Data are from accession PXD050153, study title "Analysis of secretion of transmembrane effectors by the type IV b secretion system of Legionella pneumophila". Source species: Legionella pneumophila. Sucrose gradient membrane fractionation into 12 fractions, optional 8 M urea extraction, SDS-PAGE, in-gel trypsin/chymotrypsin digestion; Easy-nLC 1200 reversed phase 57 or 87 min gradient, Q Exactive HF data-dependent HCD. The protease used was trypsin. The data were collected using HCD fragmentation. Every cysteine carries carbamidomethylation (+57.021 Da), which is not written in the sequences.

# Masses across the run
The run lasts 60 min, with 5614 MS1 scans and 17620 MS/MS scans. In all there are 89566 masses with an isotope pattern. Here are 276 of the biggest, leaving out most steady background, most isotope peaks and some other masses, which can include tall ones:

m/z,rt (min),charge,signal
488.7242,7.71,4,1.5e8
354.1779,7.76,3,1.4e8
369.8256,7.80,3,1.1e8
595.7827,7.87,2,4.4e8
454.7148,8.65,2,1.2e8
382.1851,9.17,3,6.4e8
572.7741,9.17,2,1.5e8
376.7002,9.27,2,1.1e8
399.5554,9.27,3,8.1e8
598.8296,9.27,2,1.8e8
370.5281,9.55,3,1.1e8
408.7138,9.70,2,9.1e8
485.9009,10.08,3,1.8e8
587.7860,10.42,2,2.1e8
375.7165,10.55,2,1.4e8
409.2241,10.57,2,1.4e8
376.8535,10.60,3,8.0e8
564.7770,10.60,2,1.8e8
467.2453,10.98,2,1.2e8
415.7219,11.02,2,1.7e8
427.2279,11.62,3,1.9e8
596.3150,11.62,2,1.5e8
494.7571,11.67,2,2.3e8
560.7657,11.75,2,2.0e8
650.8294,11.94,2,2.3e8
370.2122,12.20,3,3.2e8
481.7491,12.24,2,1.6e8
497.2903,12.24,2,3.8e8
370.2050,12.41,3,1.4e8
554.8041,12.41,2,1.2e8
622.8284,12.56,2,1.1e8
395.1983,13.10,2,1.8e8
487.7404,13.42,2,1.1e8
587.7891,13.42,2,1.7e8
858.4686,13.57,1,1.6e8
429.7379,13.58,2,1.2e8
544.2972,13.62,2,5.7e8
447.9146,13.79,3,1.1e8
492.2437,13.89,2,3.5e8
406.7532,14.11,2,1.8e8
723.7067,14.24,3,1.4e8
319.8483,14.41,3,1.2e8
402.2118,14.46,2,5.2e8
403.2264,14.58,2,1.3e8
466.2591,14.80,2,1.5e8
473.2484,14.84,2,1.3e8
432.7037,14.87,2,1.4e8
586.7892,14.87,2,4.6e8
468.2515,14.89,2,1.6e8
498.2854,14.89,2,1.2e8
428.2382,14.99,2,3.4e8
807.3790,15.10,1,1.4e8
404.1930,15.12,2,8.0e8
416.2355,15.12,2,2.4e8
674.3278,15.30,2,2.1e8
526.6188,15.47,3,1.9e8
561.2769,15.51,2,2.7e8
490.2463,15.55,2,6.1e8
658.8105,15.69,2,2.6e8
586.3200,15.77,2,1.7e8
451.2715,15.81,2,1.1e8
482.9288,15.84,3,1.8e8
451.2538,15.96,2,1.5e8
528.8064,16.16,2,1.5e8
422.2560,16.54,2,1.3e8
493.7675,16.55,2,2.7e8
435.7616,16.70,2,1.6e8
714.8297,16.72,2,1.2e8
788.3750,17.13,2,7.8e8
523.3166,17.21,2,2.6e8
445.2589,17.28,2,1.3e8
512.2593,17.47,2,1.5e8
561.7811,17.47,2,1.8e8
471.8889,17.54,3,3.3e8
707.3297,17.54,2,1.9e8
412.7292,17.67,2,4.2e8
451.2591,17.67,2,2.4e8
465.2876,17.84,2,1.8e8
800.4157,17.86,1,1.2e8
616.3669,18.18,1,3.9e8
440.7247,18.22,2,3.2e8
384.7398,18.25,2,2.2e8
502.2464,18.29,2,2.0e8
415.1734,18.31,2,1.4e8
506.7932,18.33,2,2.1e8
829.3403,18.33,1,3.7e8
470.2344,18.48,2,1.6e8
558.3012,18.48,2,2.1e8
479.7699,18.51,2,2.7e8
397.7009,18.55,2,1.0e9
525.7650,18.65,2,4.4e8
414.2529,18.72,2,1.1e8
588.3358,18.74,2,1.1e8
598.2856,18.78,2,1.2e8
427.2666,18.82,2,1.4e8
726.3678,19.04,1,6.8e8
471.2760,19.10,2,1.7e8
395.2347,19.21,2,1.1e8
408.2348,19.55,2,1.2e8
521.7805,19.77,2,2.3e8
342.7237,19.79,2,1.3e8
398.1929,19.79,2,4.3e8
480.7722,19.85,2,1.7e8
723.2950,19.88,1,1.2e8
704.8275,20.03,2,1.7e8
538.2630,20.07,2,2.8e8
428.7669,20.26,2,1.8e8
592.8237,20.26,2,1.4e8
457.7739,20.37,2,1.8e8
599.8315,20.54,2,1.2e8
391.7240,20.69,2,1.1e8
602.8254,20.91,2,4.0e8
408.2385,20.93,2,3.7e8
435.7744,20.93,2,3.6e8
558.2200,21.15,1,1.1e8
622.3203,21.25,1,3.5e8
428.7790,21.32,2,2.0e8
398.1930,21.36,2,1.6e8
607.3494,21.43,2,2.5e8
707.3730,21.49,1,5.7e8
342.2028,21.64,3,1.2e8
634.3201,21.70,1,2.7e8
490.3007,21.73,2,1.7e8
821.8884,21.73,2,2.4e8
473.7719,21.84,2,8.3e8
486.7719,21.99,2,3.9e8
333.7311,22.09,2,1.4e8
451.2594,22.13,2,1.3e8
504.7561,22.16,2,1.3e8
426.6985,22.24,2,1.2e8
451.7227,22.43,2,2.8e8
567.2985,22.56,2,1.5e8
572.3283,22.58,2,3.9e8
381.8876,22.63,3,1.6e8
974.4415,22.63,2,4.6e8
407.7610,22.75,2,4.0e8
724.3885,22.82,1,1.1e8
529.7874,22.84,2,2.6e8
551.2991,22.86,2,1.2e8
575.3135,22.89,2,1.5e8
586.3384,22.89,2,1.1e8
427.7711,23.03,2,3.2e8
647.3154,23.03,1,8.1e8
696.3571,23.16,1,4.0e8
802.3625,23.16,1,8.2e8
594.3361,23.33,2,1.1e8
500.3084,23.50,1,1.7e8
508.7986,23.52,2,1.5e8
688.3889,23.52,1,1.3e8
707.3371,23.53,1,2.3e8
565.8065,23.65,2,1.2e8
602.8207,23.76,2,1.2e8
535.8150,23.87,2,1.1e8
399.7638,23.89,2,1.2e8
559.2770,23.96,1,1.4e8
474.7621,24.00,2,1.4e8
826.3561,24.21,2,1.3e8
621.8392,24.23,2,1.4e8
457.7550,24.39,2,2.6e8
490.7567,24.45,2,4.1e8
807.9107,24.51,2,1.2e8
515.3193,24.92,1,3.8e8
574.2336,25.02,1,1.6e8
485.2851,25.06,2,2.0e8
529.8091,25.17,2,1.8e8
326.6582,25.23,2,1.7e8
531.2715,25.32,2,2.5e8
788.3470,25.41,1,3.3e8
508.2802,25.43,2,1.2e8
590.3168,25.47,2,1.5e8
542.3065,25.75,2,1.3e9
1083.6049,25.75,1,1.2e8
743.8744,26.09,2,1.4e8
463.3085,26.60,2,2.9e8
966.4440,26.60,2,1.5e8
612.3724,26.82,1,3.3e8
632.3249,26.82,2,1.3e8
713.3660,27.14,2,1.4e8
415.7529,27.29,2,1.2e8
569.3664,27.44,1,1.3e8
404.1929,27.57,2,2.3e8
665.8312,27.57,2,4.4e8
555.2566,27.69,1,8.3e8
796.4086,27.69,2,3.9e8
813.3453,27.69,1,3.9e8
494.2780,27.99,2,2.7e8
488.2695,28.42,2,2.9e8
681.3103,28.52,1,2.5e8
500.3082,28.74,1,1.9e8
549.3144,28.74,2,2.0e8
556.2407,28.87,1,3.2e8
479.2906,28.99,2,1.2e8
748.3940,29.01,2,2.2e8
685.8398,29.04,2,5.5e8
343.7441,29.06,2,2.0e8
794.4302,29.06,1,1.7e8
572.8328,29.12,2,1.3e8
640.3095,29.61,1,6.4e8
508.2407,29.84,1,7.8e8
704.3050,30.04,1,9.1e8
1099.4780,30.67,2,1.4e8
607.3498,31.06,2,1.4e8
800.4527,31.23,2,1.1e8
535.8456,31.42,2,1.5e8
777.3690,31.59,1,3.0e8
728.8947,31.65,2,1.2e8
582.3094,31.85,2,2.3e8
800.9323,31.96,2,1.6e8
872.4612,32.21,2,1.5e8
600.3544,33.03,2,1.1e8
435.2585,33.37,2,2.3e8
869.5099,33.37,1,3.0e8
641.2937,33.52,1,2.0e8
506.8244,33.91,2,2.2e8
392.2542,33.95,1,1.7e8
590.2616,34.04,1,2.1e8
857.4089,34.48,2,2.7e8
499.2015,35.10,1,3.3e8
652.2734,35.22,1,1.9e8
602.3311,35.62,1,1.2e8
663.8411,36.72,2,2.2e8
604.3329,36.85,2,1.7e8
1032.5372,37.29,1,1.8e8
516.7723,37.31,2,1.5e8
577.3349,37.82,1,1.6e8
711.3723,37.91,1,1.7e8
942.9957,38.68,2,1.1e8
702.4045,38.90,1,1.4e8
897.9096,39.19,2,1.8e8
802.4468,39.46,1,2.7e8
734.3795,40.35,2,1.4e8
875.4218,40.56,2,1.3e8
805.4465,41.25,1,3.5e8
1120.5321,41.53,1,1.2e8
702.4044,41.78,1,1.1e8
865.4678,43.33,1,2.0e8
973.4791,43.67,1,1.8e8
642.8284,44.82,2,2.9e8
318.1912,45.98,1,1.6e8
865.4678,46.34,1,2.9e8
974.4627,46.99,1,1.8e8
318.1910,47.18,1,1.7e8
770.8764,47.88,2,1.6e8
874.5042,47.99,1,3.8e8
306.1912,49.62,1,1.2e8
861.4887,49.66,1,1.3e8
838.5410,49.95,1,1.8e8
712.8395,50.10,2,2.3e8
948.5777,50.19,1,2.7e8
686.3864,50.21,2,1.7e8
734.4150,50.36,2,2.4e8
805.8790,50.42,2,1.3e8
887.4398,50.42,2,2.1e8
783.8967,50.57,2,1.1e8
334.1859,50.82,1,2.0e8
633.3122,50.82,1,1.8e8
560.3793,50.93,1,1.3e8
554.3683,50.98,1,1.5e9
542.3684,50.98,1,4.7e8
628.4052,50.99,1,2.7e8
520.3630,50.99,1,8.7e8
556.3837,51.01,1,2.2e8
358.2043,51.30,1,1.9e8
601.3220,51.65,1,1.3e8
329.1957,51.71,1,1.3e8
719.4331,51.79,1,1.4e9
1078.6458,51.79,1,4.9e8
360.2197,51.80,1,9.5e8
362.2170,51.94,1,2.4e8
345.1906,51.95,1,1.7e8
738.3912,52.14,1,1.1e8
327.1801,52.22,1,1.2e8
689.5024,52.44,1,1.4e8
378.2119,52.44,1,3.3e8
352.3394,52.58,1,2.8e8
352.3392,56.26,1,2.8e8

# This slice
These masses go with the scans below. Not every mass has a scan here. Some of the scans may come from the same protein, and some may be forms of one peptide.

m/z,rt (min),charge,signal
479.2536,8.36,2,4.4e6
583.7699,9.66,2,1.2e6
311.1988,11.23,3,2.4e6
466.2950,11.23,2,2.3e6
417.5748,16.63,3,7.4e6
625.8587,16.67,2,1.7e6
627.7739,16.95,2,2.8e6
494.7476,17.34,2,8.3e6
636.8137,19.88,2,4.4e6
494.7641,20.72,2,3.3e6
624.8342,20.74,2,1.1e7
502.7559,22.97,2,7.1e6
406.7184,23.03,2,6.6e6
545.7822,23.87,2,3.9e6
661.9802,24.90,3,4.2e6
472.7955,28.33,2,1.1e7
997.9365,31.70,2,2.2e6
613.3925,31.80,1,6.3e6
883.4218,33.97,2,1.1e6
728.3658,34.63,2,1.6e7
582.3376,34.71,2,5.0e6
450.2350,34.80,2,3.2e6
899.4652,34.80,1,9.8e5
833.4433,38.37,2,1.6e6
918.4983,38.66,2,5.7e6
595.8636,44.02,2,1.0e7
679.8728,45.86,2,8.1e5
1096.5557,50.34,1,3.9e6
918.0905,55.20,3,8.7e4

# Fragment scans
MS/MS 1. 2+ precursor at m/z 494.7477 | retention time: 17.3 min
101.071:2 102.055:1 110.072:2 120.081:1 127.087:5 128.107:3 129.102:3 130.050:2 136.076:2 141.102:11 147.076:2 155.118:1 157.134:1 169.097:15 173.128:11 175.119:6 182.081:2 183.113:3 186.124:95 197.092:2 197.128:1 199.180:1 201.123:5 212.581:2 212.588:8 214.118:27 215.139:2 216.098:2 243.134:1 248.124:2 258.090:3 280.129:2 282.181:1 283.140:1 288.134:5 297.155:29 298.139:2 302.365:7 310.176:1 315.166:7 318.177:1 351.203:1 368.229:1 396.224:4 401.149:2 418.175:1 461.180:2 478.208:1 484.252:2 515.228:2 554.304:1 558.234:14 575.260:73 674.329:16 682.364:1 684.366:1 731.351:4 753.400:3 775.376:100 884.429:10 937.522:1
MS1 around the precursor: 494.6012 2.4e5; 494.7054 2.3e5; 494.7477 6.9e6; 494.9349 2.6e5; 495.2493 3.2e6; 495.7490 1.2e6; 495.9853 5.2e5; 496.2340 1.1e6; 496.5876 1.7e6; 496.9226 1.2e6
Annotated peaks: -
Best hit: unassigned

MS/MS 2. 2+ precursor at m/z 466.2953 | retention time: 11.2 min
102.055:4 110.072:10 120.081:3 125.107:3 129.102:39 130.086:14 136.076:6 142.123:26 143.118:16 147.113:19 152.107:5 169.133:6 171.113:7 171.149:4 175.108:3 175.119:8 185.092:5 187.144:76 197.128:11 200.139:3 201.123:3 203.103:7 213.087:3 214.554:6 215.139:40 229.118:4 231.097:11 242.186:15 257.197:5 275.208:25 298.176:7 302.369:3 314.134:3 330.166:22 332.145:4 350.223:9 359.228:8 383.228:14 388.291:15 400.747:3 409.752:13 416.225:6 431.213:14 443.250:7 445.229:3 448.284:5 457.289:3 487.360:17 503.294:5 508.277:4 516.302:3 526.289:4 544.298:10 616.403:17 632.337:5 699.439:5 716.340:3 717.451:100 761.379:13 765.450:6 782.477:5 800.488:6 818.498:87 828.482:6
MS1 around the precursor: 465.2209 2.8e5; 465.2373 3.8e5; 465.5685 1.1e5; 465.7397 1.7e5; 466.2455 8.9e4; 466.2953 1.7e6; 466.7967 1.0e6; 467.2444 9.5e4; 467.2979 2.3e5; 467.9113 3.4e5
Annotated peaks: 102.055 [immonium E], 129.102 [y1-H2O], 130.086 [y1-NH3], 147.113 [y1], 175.108 [internal TT-CO], 185.092 [internal TT-H2O], 187.144 [a2], 197.128 [b2-H2O], 201.123 [internal EV-CO], 203.103 [internal TT], 213.087 [internal TE-H2O], 215.139 [b2], 229.118 [internal EV], 231.097 [internal TE], 242.186 [internal IK], 257.197 [y2-H2O], 275.208 [y2], 298.176 [b3-H2O], 314.134 [internal TTE-H2O], 330.166 [internal TEV], 332.145 [internal TTE], 350.223 [y6-H2O++], 359.228 [y6++], 388.291 [y3], 400.747 [y7-H2O++], 409.752 [y7++], 431.213 [internal TTEV], 443.250 [internal TEVI], 445.229 [b4], 457.289 [prec-H2O++], 487.360 [y4], 516.302 [a5], 526.289 [b5-H2O], 544.298 [b5], 616.403 [y5], 699.439 [y6-H2O], 717.451 [y6], 800.488 [y7-H2O], 818.498 [y7]
Best hit: ITTEVIKK (0.99)

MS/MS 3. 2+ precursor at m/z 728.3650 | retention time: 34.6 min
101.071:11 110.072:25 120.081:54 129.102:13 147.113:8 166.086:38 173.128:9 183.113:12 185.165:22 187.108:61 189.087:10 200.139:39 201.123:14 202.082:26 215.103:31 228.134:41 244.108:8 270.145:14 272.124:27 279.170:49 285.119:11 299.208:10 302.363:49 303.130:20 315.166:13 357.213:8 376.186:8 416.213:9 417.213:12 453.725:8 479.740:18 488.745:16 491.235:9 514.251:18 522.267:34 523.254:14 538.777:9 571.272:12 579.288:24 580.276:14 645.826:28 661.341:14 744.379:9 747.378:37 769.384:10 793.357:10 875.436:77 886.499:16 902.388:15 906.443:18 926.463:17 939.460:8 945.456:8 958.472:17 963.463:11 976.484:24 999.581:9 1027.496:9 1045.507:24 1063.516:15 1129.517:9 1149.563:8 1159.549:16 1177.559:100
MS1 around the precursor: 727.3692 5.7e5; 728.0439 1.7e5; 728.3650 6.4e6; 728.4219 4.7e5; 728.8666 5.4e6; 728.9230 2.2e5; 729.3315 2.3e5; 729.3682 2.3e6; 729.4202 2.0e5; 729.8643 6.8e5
Annotated peaks: 101.071 [immonium Q], 110.072 [immonium H], 120.081 [immonium F], 166.086 [y1], 187.108 [a2], 189.087 [internal TS], 200.139 [internal NL-CO], 202.082 [internal SN], 215.103 [b2], 228.134 [internal NL], 272.124 [b3], 279.170 [y2], 285.119 [internal TSN-H2O], 303.130 [internal TSN], 315.166 [internal SNL], 376.186 [y3-NH3], 416.213 [internal TSNL], 479.740 [b10-H2O++], 488.745 [b10++], 522.267 [b5], 523.254 [b11-H2O++], 579.288 [b6], 580.276 [b12-H2O++], 645.826 [b13++], 747.378 [b8], 875.436 [b9], 958.472 [b10-H2O], 976.484 [b10], 1045.507 [b11-H2O], 1063.516 [b11], 1149.563 [a12], 1159.549 [b12-H2O], 1177.559 [b12]
Best hit: DVGIHGPAQTSNLF (0.99)

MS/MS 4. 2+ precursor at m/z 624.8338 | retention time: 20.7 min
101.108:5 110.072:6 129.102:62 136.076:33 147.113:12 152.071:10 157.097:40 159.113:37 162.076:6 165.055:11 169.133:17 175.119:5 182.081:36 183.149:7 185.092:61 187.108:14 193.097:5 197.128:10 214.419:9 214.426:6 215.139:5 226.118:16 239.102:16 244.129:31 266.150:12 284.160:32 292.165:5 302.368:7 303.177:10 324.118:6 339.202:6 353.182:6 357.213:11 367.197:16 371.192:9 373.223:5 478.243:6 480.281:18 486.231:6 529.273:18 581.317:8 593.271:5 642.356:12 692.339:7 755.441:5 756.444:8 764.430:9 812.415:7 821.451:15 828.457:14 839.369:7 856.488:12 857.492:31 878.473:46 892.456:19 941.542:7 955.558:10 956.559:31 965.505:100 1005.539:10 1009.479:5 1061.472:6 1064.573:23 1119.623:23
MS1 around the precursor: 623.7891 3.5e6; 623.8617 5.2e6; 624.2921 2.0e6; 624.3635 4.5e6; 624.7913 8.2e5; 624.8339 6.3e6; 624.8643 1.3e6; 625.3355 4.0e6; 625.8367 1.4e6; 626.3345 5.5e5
Annotated peaks: 101.108 [immonium K], 175.119 [y1], 226.118 [b2-H2O], 244.129 [b2], 339.202 [b3-H2O], 357.213 [b3], 478.243 [y4], 593.271 [y5], 692.339 [y6], 828.457 [y8-CH4SO], 892.456 [y8], 941.542 [y9-CH4SO], 1005.539 [y9]
Best hit: DKISLVDGVM(ox)R (0.90)
Apparently also in the isolation window: KYVTILPEQR, 2+, precursor 623.86. Ions: 292.165 [b2], 303.177 [y2], 529.273 [y4], 642.356 [y5], 755.441 [y6], 856.488 [y7], 955.558 [y8]

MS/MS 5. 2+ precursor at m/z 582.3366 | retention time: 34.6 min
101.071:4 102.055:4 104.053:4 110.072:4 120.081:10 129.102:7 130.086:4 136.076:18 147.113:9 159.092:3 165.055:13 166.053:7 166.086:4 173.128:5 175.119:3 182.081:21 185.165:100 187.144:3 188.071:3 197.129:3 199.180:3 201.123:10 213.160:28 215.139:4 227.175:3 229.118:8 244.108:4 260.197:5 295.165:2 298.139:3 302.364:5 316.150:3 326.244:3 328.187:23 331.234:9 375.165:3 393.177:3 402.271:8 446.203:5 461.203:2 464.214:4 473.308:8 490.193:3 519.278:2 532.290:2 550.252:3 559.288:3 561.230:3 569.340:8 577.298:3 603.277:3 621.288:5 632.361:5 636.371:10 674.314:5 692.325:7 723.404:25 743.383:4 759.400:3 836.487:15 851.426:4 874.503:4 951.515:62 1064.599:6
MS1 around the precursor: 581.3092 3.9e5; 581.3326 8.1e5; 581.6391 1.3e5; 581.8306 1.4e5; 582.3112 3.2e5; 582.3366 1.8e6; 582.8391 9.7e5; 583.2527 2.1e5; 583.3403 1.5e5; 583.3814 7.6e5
Annotated peaks: 129.102 [y1-H2O], 130.086 [y1-NH3], 136.076 [immonium Y], 147.113 [y1], 173.128 [internal LS-CO], 185.165 [a2], 201.123 [internal LS], 213.160 [b2], 229.118 [internal ID], 260.197 [y2], 298.139 [internal DLS-H2O], 316.150 [internal DLS], 328.187 [b3], 331.234 [y3], 393.177 [internal SYAA], 402.271 [y4], 473.308 [y5], 636.371 [y6], 723.404 [y7], 836.487 [y8], 951.515 [y9], 1064.599 [y10]
Best hit: VIDLSYAAALK (0.99)

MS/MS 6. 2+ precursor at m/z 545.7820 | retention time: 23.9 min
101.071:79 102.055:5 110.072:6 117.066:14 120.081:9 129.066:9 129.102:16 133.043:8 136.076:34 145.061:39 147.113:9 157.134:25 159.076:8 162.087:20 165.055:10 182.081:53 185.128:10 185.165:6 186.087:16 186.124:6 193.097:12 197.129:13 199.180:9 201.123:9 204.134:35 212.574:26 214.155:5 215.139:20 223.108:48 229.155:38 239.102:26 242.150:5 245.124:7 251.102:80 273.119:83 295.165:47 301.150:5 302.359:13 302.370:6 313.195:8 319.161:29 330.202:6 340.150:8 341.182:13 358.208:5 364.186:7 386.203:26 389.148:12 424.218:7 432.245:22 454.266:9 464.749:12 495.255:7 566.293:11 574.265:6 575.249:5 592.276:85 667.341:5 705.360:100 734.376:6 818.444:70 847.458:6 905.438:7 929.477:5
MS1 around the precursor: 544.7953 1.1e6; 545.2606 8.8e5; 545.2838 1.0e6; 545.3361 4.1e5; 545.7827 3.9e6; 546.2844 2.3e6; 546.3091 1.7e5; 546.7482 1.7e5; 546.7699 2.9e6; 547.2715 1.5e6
Annotated peaks: 101.071 [immonium Q], 117.066 [a2], 129.102 [y1-H2O], 133.043 [immonium C(cam)], 145.061 [b2], 147.113 [y1], 186.087 [internal GQ], 186.124 [y2-H2O], 204.134 [y2], 214.155 [internal QL-CO], 242.150 [internal QL], 245.124 [a3], 273.119 [b3], 301.150 [y3-H2O], 319.161 [y3], 358.208 [a4], 386.203 [b4], 389.148 [internal CLD], 432.245 [y4], 464.749 [y8-H2O++], 574.265 [y5-H2O], 575.249 [y5-NH3], 592.276 [y5], 705.360 [y6], 818.444 [y7], 929.477 [y8-NH3]
Best hit: SGQLICLDGK (0.99)

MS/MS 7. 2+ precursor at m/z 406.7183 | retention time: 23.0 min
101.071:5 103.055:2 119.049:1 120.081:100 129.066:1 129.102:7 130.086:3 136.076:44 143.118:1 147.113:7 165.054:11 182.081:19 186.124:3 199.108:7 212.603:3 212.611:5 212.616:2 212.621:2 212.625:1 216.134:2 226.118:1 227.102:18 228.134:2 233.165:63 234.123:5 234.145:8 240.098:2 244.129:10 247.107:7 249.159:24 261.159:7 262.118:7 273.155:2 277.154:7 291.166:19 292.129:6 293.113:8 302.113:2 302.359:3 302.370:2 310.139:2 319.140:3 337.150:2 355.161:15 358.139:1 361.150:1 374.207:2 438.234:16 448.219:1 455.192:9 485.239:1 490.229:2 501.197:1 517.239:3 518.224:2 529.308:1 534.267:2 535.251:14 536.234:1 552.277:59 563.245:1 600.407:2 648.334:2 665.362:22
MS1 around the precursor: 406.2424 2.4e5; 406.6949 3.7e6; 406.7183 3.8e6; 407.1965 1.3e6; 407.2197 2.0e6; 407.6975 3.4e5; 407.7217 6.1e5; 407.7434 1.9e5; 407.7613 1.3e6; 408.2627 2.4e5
Annotated peaks: 120.081 [immonium F], 129.102 [y1-H2O], 130.086 [y1-NH3], 147.113 [y1], 216.134 [y2-H2O], 228.134 [internal IN], 233.165 [a2], 234.123 [internal NF-CO], 234.145 [y2], 261.159 [b2], 262.118 [internal NF], 273.155 [y3-H2O], 291.166 [y3], 292.129 [internal FGS], 319.140 [internal NFG], 438.234 [y4], 534.267 [y5-H2O], 535.251 [y5-NH3], 552.277 [y5], 648.334 [y6-NH3], 665.362 [y6]
Best hit: FINFGSK (0.99)

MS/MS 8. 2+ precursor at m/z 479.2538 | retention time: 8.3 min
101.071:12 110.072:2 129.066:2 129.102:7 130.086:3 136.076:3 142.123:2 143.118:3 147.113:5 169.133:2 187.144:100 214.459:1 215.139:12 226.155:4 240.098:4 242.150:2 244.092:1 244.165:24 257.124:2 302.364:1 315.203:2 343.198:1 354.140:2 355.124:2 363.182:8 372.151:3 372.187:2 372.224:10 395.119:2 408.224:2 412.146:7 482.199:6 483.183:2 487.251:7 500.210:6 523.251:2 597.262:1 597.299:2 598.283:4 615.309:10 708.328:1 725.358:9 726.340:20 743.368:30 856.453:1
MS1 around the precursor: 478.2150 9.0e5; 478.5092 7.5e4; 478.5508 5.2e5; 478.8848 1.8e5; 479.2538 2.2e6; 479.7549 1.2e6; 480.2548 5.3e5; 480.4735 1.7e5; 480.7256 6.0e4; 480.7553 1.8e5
Annotated peaks: 101.071 [immonium Q], 129.066 [internal GA], 129.102 [y1-H2O], 130.086 [y1-NH3], 147.113 [y1], 187.144 [a2], 215.139 [b2], 226.155 [y2-H2O], 242.150 [internal IQ], 244.092 [internal QD], 244.165 [y2], 257.124 [internal QQ], 315.203 [y3], 343.198 [b3], 363.182 [y7-H2O++], 372.151 [internal QQD], 372.187 [y7++], 372.224 [y4], 487.251 [y5], 597.299 [y6-H2O], 598.283 [y6-NH3], 615.309 [y6], 725.358 [y7-H2O], 726.340 [y7-NH3], 743.368 [y7], 856.453 [y8]
Best hit: TIQQDGAPK (0.99)

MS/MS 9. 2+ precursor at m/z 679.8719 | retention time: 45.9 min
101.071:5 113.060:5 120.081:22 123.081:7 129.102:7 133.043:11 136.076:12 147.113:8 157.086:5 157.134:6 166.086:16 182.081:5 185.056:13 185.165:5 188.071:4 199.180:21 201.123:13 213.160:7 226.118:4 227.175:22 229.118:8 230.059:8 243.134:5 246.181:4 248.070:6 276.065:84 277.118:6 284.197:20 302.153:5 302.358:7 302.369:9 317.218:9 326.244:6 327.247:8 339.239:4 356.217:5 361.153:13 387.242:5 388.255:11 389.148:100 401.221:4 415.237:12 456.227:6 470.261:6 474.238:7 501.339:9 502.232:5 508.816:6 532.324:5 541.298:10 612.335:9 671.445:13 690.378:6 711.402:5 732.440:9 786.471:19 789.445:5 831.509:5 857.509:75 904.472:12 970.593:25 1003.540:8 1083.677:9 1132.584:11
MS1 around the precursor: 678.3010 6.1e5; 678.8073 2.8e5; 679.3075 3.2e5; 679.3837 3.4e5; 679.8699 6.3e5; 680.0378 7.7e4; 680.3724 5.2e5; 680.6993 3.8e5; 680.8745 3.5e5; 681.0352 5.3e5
Annotated peaks: 129.102 [y1-H2O], 133.043 [a1], 147.113 [y1], 199.180 [internal LI-CO], 201.123 [internal DL-CO], 227.175 [internal LI], 229.118 [internal DL], 246.181 [y2], 248.070 [a2], 276.065 [b2], 284.197 [internal GIL], 317.218 [y3], 361.153 [a3], 388.255 [y4], 389.148 [b3], 474.238 [a4], 501.339 [y5], 502.232 [b4], 671.445 [y7], 786.471 [y8], 857.509 [y9], 970.593 [y10], 1083.677 [y11]
Best hit: CDLIADGILAAVK (0.99)

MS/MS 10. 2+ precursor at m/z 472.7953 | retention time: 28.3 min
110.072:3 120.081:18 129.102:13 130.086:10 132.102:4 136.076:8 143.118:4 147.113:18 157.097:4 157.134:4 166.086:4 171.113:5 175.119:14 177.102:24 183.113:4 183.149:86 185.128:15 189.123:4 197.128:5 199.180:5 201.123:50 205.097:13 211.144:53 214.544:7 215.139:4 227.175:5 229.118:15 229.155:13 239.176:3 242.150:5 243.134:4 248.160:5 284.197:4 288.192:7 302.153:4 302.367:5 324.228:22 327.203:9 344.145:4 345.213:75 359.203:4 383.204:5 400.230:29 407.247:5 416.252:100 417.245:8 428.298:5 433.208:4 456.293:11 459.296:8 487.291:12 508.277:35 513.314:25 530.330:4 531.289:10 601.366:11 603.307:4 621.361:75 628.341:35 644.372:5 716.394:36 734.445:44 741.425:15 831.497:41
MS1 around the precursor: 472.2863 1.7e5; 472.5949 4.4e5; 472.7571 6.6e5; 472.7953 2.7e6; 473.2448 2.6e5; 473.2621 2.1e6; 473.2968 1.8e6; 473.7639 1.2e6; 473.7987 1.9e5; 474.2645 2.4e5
Annotated peaks: 129.102 [y1-H2O], 130.086 [y1-NH3], 136.076 [immonium Y], 147.113 [y1], 183.149 [a2], 199.180 [internal IL-CO], 211.144 [b2], 227.175 [internal IL], 248.160 [y2], 324.228 [b3], 327.203 [y3-H2O], 345.213 [y3], 407.247 [y7-H2O++], 416.252 [y7++], 487.291 [internal PILY], 508.277 [y4], 621.361 [y5], 734.445 [y6], 831.497 [y7]
Best hit: IPILYPTK (0.99)

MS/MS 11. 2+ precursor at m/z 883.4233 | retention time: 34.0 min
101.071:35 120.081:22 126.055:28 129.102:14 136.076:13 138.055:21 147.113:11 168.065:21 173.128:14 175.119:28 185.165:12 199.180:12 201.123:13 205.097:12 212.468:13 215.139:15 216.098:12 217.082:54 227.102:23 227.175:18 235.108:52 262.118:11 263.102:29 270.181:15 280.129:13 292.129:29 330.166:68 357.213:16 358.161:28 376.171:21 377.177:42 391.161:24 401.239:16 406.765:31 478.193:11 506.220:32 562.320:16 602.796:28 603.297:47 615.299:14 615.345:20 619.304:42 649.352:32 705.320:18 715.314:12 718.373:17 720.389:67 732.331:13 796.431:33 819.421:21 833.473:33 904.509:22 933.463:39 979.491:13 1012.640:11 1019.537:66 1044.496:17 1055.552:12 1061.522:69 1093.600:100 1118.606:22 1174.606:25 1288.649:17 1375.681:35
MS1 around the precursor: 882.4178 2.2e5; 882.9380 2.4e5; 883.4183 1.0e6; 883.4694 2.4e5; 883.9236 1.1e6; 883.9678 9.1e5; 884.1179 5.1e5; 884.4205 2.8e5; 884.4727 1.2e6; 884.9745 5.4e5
Annotated peaks: 101.071 [immonium Q], 120.081 [immonium F], 175.119 [y1], 235.108 [a2], 263.102 [b2], 330.166 [internal LES], 377.177 [y3], 391.161 [b3], 478.193 [b4], 506.220 [y4], 619.304 [y5], 705.320 [b6], 718.373 [y6], 819.421 [y7], 933.463 [y8], 1044.496 [y9-NH3], 1061.522 [y9], 1174.606 [y10], 1288.649 [y11], 1375.681 [y12]
Best hit: DFQSNIQNTVLESDR (0.99)

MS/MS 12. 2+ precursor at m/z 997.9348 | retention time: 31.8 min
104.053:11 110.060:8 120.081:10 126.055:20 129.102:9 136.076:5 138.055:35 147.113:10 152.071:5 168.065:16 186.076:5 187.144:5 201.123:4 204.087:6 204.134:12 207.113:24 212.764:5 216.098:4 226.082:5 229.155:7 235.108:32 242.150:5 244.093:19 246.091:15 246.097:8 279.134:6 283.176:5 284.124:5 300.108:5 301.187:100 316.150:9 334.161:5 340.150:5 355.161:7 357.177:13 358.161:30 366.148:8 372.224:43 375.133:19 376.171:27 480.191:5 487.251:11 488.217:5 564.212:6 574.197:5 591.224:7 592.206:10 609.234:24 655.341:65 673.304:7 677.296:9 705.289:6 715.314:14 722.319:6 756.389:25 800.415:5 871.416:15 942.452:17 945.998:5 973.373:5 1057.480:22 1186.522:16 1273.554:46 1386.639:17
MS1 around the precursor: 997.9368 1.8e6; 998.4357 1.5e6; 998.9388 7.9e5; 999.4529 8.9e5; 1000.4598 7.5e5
Annotated peaks: 104.053 [immonium M], 120.081 [immonium F], 129.102 [y1-H2O], 147.113 [y1], 201.123 [internal LS], 204.134 [y2], 207.113 [a2], 216.098 [internal NE-CO], 226.082 [internal NE-H2O], 235.108 [b2], 244.093 [internal NE], 246.091 [internal MN], 283.176 [y3-H2O], 284.124 [internal PAD], 301.187 [y3], 355.161 [internal PADA], 357.177 [internal NEL], 366.148 [b3], 372.224 [y4], 375.133 [internal MNE], 480.191 [b4], 487.251 [y5], 488.217 [internal MNEL], 591.224 [b5-H2O], 592.206 [b5-NH3], 609.234 [b5], 655.341 [y7], 705.289 [b6-NH3], 722.319 [b6], 756.389 [y8], 871.416 [y9], 942.452 [y10], 1057.480 [y11], 1186.522 [y12], 1273.554 [y13], 1386.639 [y14]
Best hit: SFMNELSEDADTPADAPGK (0.99)

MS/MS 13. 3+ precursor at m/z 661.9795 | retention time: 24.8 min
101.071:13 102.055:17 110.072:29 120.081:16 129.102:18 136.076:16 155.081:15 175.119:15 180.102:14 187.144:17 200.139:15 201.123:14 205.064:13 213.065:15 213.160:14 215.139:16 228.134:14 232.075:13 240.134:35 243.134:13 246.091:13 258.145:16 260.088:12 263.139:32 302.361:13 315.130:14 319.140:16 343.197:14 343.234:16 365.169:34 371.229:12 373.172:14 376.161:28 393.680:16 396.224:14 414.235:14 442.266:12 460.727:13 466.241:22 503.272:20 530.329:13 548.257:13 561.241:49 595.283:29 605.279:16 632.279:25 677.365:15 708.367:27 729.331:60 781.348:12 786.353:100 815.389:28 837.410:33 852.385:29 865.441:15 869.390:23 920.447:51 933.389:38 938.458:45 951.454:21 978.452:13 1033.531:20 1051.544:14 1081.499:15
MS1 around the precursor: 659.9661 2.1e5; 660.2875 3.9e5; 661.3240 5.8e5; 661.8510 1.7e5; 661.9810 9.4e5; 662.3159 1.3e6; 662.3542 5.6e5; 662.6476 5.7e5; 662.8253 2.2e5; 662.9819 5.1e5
Annotated peaks: 101.071 [immonium Q], 102.055 [immonium E], 110.072 [immonium H], 136.076 [immonium Y], 155.081 [internal GP], 187.144 [internal TL-CO], 205.064 [internal M(ox)G], 215.139 [internal TL], 243.134 [internal EI], 319.140 [y2], 365.169 [y7++], 376.161 [y3], 393.680 [y8++], 460.727 [b9-H2O++], 466.241 [b5], 548.257 [internal PAGQGH], 561.241 [y5], 595.283 [b6], 632.279 [y6], 708.367 [b7], 729.331 [y7], 786.353 [y8], 837.410 [b8], 869.390 [y16-NH3++], 920.447 [b9-H2O], 933.389 [y9], 938.458 [b9], 1033.531 [b10-H2O], 1051.544 [b10]
Best hit: GTAHVEIETLM(ox)GPAGQGHY (0.99)

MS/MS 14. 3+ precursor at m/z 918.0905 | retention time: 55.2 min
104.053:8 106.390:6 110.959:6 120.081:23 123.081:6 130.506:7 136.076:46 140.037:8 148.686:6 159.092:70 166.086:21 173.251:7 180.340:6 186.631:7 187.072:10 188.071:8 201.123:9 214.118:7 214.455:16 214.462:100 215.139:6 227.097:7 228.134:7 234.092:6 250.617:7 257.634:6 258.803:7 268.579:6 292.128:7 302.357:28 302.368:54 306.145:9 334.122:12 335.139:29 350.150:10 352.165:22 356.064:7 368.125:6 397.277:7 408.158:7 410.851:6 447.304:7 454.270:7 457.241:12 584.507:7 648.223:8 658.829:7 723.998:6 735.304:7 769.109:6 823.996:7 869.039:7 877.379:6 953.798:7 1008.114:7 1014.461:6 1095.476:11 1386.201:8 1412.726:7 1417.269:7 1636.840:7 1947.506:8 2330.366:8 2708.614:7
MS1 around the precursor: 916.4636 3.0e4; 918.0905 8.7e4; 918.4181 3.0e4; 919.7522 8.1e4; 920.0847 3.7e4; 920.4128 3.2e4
Annotated peaks: -
Best hit: no confident match

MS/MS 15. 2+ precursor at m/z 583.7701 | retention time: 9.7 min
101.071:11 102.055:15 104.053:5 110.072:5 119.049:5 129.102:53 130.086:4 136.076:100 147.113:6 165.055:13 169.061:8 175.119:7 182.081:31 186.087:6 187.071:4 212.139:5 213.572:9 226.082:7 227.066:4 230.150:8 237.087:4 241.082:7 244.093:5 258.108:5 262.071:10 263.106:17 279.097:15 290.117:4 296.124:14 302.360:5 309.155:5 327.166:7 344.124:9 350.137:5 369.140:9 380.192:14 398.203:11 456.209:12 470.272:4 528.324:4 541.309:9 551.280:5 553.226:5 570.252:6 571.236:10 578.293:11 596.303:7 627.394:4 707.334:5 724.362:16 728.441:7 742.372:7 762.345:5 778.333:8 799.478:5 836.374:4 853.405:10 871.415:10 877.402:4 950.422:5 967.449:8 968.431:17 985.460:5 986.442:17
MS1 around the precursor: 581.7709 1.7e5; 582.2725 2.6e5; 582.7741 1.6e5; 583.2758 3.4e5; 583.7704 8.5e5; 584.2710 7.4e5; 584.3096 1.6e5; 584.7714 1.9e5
Annotated peaks: 101.071 [immonium Q], 102.055 [a1], 136.076 [immonium Y], 169.061 [b2-H2O], 182.081 [y1], 187.071 [b2], 212.139 [internal TK-H2O], 226.082 [internal EN-H2O], 230.150 [internal TK], 244.093 [internal EN], 258.108 [internal QE], 279.097 [y2-NH3], 296.124 [y2], 309.155 [internal PTQ-H2O], 327.166 [internal PTQ], 398.203 [b4-H2O], 456.209 [internal PTQE], 553.226 [y4], 570.252 [internal PTQEN], 596.303 [b6-H2O], 724.362 [b7-H2O], 742.372 [b7], 853.405 [b8-H2O], 871.415 [b8], 967.449 [b9-H2O], 968.431 [b9-NH3], 985.460 [b9]
Best hit: EGTKPTQENY (0.99)

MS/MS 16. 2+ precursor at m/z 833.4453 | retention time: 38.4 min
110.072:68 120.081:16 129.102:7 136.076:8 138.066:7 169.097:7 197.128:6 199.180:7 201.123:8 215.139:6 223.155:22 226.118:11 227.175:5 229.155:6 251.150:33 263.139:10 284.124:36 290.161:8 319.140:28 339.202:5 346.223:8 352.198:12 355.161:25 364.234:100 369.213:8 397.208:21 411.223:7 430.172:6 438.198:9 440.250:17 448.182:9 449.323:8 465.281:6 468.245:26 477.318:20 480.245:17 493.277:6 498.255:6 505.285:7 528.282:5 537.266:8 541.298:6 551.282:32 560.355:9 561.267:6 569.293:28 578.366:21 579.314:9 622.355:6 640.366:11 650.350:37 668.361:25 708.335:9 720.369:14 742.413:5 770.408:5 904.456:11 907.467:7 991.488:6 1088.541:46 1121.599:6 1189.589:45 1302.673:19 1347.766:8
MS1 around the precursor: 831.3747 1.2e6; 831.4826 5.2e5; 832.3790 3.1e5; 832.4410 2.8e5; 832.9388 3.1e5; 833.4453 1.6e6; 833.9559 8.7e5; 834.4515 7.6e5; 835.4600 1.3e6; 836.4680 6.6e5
Annotated peaks: 110.072 [immonium H], 120.081 [immonium F], 136.076 [immonium Y], 197.128 [internal PV], 199.180 [a2], 215.139 [internal IT], 223.155 [internal IH-CO], 227.175 [b2], 251.150 [internal IH], 319.140 [y2], 346.223 [b3-H2O], 352.198 [internal HIT], 364.234 [b3], 430.172 [y3-H2O], 448.182 [y3], 449.323 [a4], 465.281 [internal IHIT], 477.318 [b4], 528.282 [internal PSPVF], 560.355 [b5-H2O], 561.267 [y4], 578.366 [b5], 708.335 [y5], 720.369 [y12++], 904.456 [y7], 991.488 [y8], 1088.541 [y9], 1189.589 [y10], 1302.673 [y11], 1347.766 [b12]
Best hit: LIHITPSPVFIEHY (0.45) / LLHITPSPVFIEHY (0.45)
The I/L forms fit the peaks equally well.

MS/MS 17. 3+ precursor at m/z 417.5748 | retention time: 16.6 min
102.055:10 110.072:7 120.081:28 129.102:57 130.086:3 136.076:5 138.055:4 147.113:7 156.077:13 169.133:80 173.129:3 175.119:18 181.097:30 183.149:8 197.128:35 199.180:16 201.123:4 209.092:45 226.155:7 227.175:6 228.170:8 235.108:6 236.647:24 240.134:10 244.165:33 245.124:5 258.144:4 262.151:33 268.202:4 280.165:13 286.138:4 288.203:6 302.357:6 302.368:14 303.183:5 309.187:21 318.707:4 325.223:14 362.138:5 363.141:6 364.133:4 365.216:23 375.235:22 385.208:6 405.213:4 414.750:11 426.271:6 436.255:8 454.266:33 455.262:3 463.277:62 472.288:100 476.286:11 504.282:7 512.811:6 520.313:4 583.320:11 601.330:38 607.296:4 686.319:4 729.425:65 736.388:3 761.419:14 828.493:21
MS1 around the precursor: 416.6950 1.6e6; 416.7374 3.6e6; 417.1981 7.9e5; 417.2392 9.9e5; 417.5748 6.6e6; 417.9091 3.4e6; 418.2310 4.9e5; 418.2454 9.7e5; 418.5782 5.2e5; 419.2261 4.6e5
Annotated peaks: 102.055 [a1], 169.133 [internal PV-CO], 173.129 [internal LS-CO], 175.119 [y1], 197.128 [internal PV], 201.123 [internal LS], 209.092 [b2-H2O], 228.170 [internal VK], 236.647 [y4++], 240.134 [internal KE-H2O], 245.124 [y2-NH3], 258.144 [internal KE], 262.151 [y2], 309.187 [y8+++], 325.223 [internal PVK], 365.216 [y6++], 375.235 [y3], 405.213 [b4-H2O], 414.750 [y7++], 454.266 [internal PVKE], 455.262 [y4-NH3], 463.277 [y8++], 472.288 [y4], 504.282 [b5-H2O], 512.811 [y9++], 583.320 [y5-H2O], 601.330 [y5], 729.425 [y6], 761.419 [b7-H2O], 828.493 [y7]
Best hit: EPVPVKEPLSR (0.99)

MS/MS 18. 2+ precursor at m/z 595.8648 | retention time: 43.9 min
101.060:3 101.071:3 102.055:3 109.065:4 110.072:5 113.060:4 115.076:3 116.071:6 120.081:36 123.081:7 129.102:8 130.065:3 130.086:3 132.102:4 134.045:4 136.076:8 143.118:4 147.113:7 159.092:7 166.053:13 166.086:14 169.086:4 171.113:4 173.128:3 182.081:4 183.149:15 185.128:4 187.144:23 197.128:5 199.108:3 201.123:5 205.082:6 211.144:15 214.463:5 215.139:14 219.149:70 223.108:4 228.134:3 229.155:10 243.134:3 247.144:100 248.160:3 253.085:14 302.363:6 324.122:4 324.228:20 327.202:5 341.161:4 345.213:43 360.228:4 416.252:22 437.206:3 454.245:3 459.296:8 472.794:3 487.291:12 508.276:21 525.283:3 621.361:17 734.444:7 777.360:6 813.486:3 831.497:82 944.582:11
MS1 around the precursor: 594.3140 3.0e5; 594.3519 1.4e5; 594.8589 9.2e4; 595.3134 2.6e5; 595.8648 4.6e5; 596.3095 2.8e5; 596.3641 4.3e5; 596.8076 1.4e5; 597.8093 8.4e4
Compared with scan 10, the neutral mass is about 246.14 Da heavier. Shared peaks include scan 10's y1, y2, y3, y4, y5, y6, y7 and y7++.
Annotated peaks: 120.081 [immonium F], 129.102 [y1-H2O], 130.086 [y1-NH3], 136.076 [immonium Y], 147.113 [y1], 171.113 [internal PT-CO], 183.149 [internal IP-CO], 199.108 [internal PT], 211.144 [internal IP], 219.149 [a2], 247.144 [b2], 248.160 [y2], 324.228 [internal IPI], 327.202 [y3-H2O], 345.213 [y3], 360.228 [b3], 416.252 [y7++], 472.794 [y8++], 487.291 [internal PILY], 508.276 [y4], 621.361 [y5], 734.444 [y6], 813.486 [y7-H2O], 831.497 [y7], 944.582 [y8]
Best hit: VFIPILYPTK (0.99)

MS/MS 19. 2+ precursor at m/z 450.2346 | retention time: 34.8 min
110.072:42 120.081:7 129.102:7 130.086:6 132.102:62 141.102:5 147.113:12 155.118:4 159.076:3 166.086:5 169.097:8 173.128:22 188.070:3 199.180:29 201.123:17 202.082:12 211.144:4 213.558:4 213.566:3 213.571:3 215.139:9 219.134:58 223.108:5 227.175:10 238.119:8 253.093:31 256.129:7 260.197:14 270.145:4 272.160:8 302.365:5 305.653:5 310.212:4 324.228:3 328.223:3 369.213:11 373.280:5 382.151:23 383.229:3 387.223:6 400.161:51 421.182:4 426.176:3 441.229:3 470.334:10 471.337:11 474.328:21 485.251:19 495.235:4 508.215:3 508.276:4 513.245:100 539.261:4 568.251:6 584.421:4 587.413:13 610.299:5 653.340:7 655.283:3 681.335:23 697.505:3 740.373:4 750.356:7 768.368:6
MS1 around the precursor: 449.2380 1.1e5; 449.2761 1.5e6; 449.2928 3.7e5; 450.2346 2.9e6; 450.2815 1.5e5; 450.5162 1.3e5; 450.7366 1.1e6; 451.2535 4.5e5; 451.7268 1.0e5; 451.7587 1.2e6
Annotated peaks: 110.072 [immonium H], 120.081 [immonium F], 132.102 [y1], 141.102 [internal PA-CO], 159.076 [internal AS], 169.097 [internal PA], 201.123 [y2-H2O], 211.144 [internal LP], 219.134 [y2], 238.119 [internal PAS-H2O], 253.093 [b2], 256.129 [internal PAS], 272.160 [y3-H2O], 305.653 [b5++], 369.213 [y4-H2O], 382.151 [b3-H2O], 387.223 [y4], 400.161 [b3], 441.229 [prec-H2O++], 485.251 [a4], 495.235 [b4-H2O], 513.245 [b4], 610.299 [b5], 653.340 [a6], 681.335 [b6], 740.373 [a7], 750.356 [b7-H2O], 768.368 [b7]
Best hit: HDFLPASL (0.99)

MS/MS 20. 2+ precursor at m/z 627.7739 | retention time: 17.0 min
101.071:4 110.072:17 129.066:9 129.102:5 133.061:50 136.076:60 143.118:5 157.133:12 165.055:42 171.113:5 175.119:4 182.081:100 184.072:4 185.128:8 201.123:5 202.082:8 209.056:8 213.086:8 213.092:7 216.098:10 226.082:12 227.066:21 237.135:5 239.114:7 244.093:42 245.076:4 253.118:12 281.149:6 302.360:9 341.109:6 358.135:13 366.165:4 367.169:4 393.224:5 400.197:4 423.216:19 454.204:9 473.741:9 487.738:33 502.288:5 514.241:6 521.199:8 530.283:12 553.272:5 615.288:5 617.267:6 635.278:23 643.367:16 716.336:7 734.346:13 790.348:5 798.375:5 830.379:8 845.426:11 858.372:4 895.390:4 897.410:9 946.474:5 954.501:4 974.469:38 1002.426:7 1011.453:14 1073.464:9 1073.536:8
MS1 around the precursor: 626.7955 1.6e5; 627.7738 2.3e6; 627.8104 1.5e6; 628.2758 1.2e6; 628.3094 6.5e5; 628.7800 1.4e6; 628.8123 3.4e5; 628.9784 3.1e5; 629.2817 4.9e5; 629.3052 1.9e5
Annotated peaks: 101.071 [immonium Q], 110.072 [immonium H], 129.066 [internal GA], 136.076 [immonium Y], 182.081 [y1], 216.098 [a2], 226.082 [b2-H2O], 227.066 [b2-NH3], 237.135 [internal VH], 239.114 [internal HT], 244.093 [b2], 253.118 [y2], 341.109 [b3-NH3], 358.135 [b3], 400.197 [internal YVH], 514.241 [internal NYVH], 521.199 [b4], 617.267 [y6-H2O], 635.278 [y6], 716.336 [y7-H2O], 734.346 [y7], 830.379 [a7], 858.372 [b7], 897.410 [y8], 1002.426 [b9], 1011.453 [y9], 1073.464 [b10]
Best hit: DQNYVHTSGAY (0.99)

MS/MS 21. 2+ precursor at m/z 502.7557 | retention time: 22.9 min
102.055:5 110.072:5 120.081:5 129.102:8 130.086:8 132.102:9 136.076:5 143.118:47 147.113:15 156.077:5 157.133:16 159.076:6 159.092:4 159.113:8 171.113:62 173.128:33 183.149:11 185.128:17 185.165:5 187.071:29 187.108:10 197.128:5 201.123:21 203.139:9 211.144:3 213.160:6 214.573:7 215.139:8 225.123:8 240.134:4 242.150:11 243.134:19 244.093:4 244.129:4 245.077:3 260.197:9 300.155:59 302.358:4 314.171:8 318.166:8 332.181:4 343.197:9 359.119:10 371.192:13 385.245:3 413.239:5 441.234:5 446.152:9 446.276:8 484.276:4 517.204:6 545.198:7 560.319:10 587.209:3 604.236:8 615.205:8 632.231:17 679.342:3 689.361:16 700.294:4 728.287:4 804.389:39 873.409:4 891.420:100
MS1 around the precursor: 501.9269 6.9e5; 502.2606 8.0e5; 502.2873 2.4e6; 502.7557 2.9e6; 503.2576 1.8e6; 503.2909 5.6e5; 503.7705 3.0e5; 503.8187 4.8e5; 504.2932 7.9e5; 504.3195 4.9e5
Annotated peaks: 102.055 [immonium E], 129.102 [y1-H2O], 130.086 [y1-NH3], 147.113 [y1], 159.092 [immonium W], 173.128 [a2], 201.123 [b2], 260.197 [y2], 359.119 [internal DEN], 446.152 [internal SDEN], 446.276 [y3], 545.198 [internal DENW], 560.319 [y4], 689.361 [y5], 728.287 [b6-NH3], 804.389 [y6], 873.409 [y7-H2O], 891.420 [y7]
Best hit: ISDENWIK (0.99)

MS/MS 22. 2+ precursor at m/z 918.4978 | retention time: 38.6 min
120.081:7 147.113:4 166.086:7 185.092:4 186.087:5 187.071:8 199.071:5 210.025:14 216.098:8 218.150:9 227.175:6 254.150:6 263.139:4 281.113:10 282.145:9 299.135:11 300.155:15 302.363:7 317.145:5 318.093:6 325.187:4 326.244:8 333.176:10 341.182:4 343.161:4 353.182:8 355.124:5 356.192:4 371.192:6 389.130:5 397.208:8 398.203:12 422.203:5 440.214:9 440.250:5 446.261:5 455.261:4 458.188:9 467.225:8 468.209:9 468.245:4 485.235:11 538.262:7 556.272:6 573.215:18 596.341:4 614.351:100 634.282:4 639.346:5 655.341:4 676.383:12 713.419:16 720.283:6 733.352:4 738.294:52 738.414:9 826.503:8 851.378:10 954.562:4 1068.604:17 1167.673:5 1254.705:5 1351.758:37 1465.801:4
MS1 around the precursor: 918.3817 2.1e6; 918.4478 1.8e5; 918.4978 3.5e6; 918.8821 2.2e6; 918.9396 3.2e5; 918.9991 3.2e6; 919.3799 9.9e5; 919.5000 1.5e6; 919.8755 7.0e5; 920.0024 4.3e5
Annotated peaks: 147.113 [y1], 185.092 [internal PS], 186.087 [internal AN], 187.071 [b2], 218.150 [y2], 282.145 [b3-H2O], 299.135 [internal NPS], 300.155 [b3], 333.176 [y3], 353.182 [b4-H2O], 356.192 [internal NQL], 371.192 [b4], 397.208 [internal PALD], 398.203 [internal NPSV], 446.261 [y4], 455.261 [internal VNQL], 467.225 [b5-H2O], 468.209 [b5-NH3], 468.245 [internal PALDA], 485.235 [b5], 596.341 [y6-H2O], 614.351 [y6], 639.346 [internal PSVNQL], 676.383 [y13++], 713.419 [y7], 826.503 [y8], 954.562 [y9], 1068.604 [y10], 1167.673 [y11], 1254.705 [y12], 1351.758 [y13], 1465.801 [y14]
Best hit: EGLANPSVNQLVPALDAK (0.99)

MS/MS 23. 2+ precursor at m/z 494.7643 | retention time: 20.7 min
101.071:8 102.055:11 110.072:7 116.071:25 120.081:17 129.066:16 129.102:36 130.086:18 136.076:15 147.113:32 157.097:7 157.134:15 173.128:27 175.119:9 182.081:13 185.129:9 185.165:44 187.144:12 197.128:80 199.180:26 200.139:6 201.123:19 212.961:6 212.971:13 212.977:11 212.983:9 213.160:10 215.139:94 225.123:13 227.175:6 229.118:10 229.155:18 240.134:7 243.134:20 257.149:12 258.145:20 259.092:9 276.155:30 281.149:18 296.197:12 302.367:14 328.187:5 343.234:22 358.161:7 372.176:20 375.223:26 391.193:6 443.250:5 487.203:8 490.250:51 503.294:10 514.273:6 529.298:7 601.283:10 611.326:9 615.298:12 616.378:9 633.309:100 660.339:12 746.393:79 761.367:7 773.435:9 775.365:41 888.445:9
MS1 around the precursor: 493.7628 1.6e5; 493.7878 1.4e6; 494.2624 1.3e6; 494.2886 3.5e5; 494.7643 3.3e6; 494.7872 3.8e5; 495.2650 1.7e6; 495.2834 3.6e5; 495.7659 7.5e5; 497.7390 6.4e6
Annotated peaks: -
Best hit: none found

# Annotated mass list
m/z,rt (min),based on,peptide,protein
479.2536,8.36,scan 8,TIQQDGAPK,Endolytic peptidoglycan transglycosylase RlpA (A0A378K848)
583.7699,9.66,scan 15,EGTKPTQENY,DUF3298/DUF4163 domain-containing protein (A0A2S6F1G7)
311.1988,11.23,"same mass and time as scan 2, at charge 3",ITTEVIKK,DUF3298/DUF4163 domain-containing protein (A0A2S6F1G7)
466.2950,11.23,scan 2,ITTEVIKK,DUF3298/DUF4163 domain-containing protein (A0A2S6F1G7)
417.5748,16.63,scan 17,EPVPVKEPLSR,Endolytic peptidoglycan transglycosylase RlpA (A0A378K848)
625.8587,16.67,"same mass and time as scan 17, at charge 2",EPVPVKEPLSR,Endolytic peptidoglycan transglycosylase RlpA (A0A378K848)
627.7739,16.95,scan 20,DQNYVHTSGAY,Fimbrial biogenesis and twitching motility protein PilF (Q5ZV94)
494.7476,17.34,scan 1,unlabelled,-
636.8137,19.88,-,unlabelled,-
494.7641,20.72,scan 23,unlabelled,-
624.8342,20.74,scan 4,DKISLVDGVM(ox)R,Amino acid permease (A0AAN5R3H8)
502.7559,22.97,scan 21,ISDENWIK,DUF3298/DUF4163 domain-containing protein (A0A2S6F1G7)
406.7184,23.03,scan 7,FINFGSK,Major outer membrane protein (A0AAN5Q3G7)
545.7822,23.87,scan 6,SGQLICLDGK,sucC
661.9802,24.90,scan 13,GTAHVEIETLM(ox)GPAGQGHY,Endolytic peptidoglycan transglycosylase RlpA (A0A378K848)
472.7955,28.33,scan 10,IPILYPTK,"L,D-transpeptidase (A0A2S6EWL2)"
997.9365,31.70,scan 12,SFMNELSEDADTPADAPGK,DUF3298/DUF4163 domain-containing protein (A0A2S6F1G7)
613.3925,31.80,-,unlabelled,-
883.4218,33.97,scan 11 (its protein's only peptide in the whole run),DFQSNIQNTVLESDR,adenosine deaminase (A0AAN5Q3M2) (rests on one peptide)
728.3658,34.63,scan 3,DVGIHGPAQTSNLF,"L,D-transpeptidase (A0A2S6EWL2)"
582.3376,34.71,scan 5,VIDLSYAAALK,Endolytic peptidoglycan transglycosylase RlpA (A0A378K848)
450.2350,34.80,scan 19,HDFLPASL,Amino acid permease (A0AAN5R3H8)
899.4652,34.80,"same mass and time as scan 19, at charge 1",HDFLPASL,Amino acid permease (A0AAN5R3H8)
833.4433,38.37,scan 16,LIHITPSPVFIEHY (I or L uncertain),Endolytic peptidoglycan transglycosylase RlpA (A0A378K848)
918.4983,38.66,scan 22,EGLANPSVNQLVPALDAK,Major outer membrane protein (A0AAN5Q3G7)
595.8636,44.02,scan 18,VFIPILYPTK,"L,D-transpeptidase (A0A2S6EWL2)"
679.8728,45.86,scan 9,CDLIADGILAAVK,sucC
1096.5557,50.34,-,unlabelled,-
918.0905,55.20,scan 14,unlabelled,-

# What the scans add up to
- Scans 2, 12, 15 and 21: 4 peptides of DUF3298/DUF4163 domain-containing protein (C3928_04285, A0A2S6F1G7). These scans cover residues 27-34, 68-86 and 163-180 of its 231 residues.
- Scans 3, 10 and 18: 3 peptides of L,D-transpeptidase (C3928_10870, A0A2S6EWL2). These scans cover residues 89-98 and 109-122 of its 162 residues.
- Scans 4 and 19: 2 peptides of Amino acid permease (I8Y58_000205, A0AAN5R3H8). These scans cover residues 258-268 and 315-322 of its 473 residues.
- Scans 5, 8, 13, 16 and 17: 5 peptides of Endolytic peptidoglycan transglycosylase RlpA (rlpA_1, A0A378K848). These scans cover residues 50-58, 67-77, 168-178, 185-203 and 223-236 of its 273 residues.
- Scans 6 and 9: 2 peptides of Succinate--CoA ligase [ADP-forming] subunit beta (sucC, Q5X7K6). These scans cover residues 206-215 and 325-337 of its 387 residues.
- Scans 7 and 22: 2 peptides of Major outer membrane protein (JBK99_15245, A0AAN5Q3G7). These scans cover residues 172-178 and 274-291 of its 363 residues.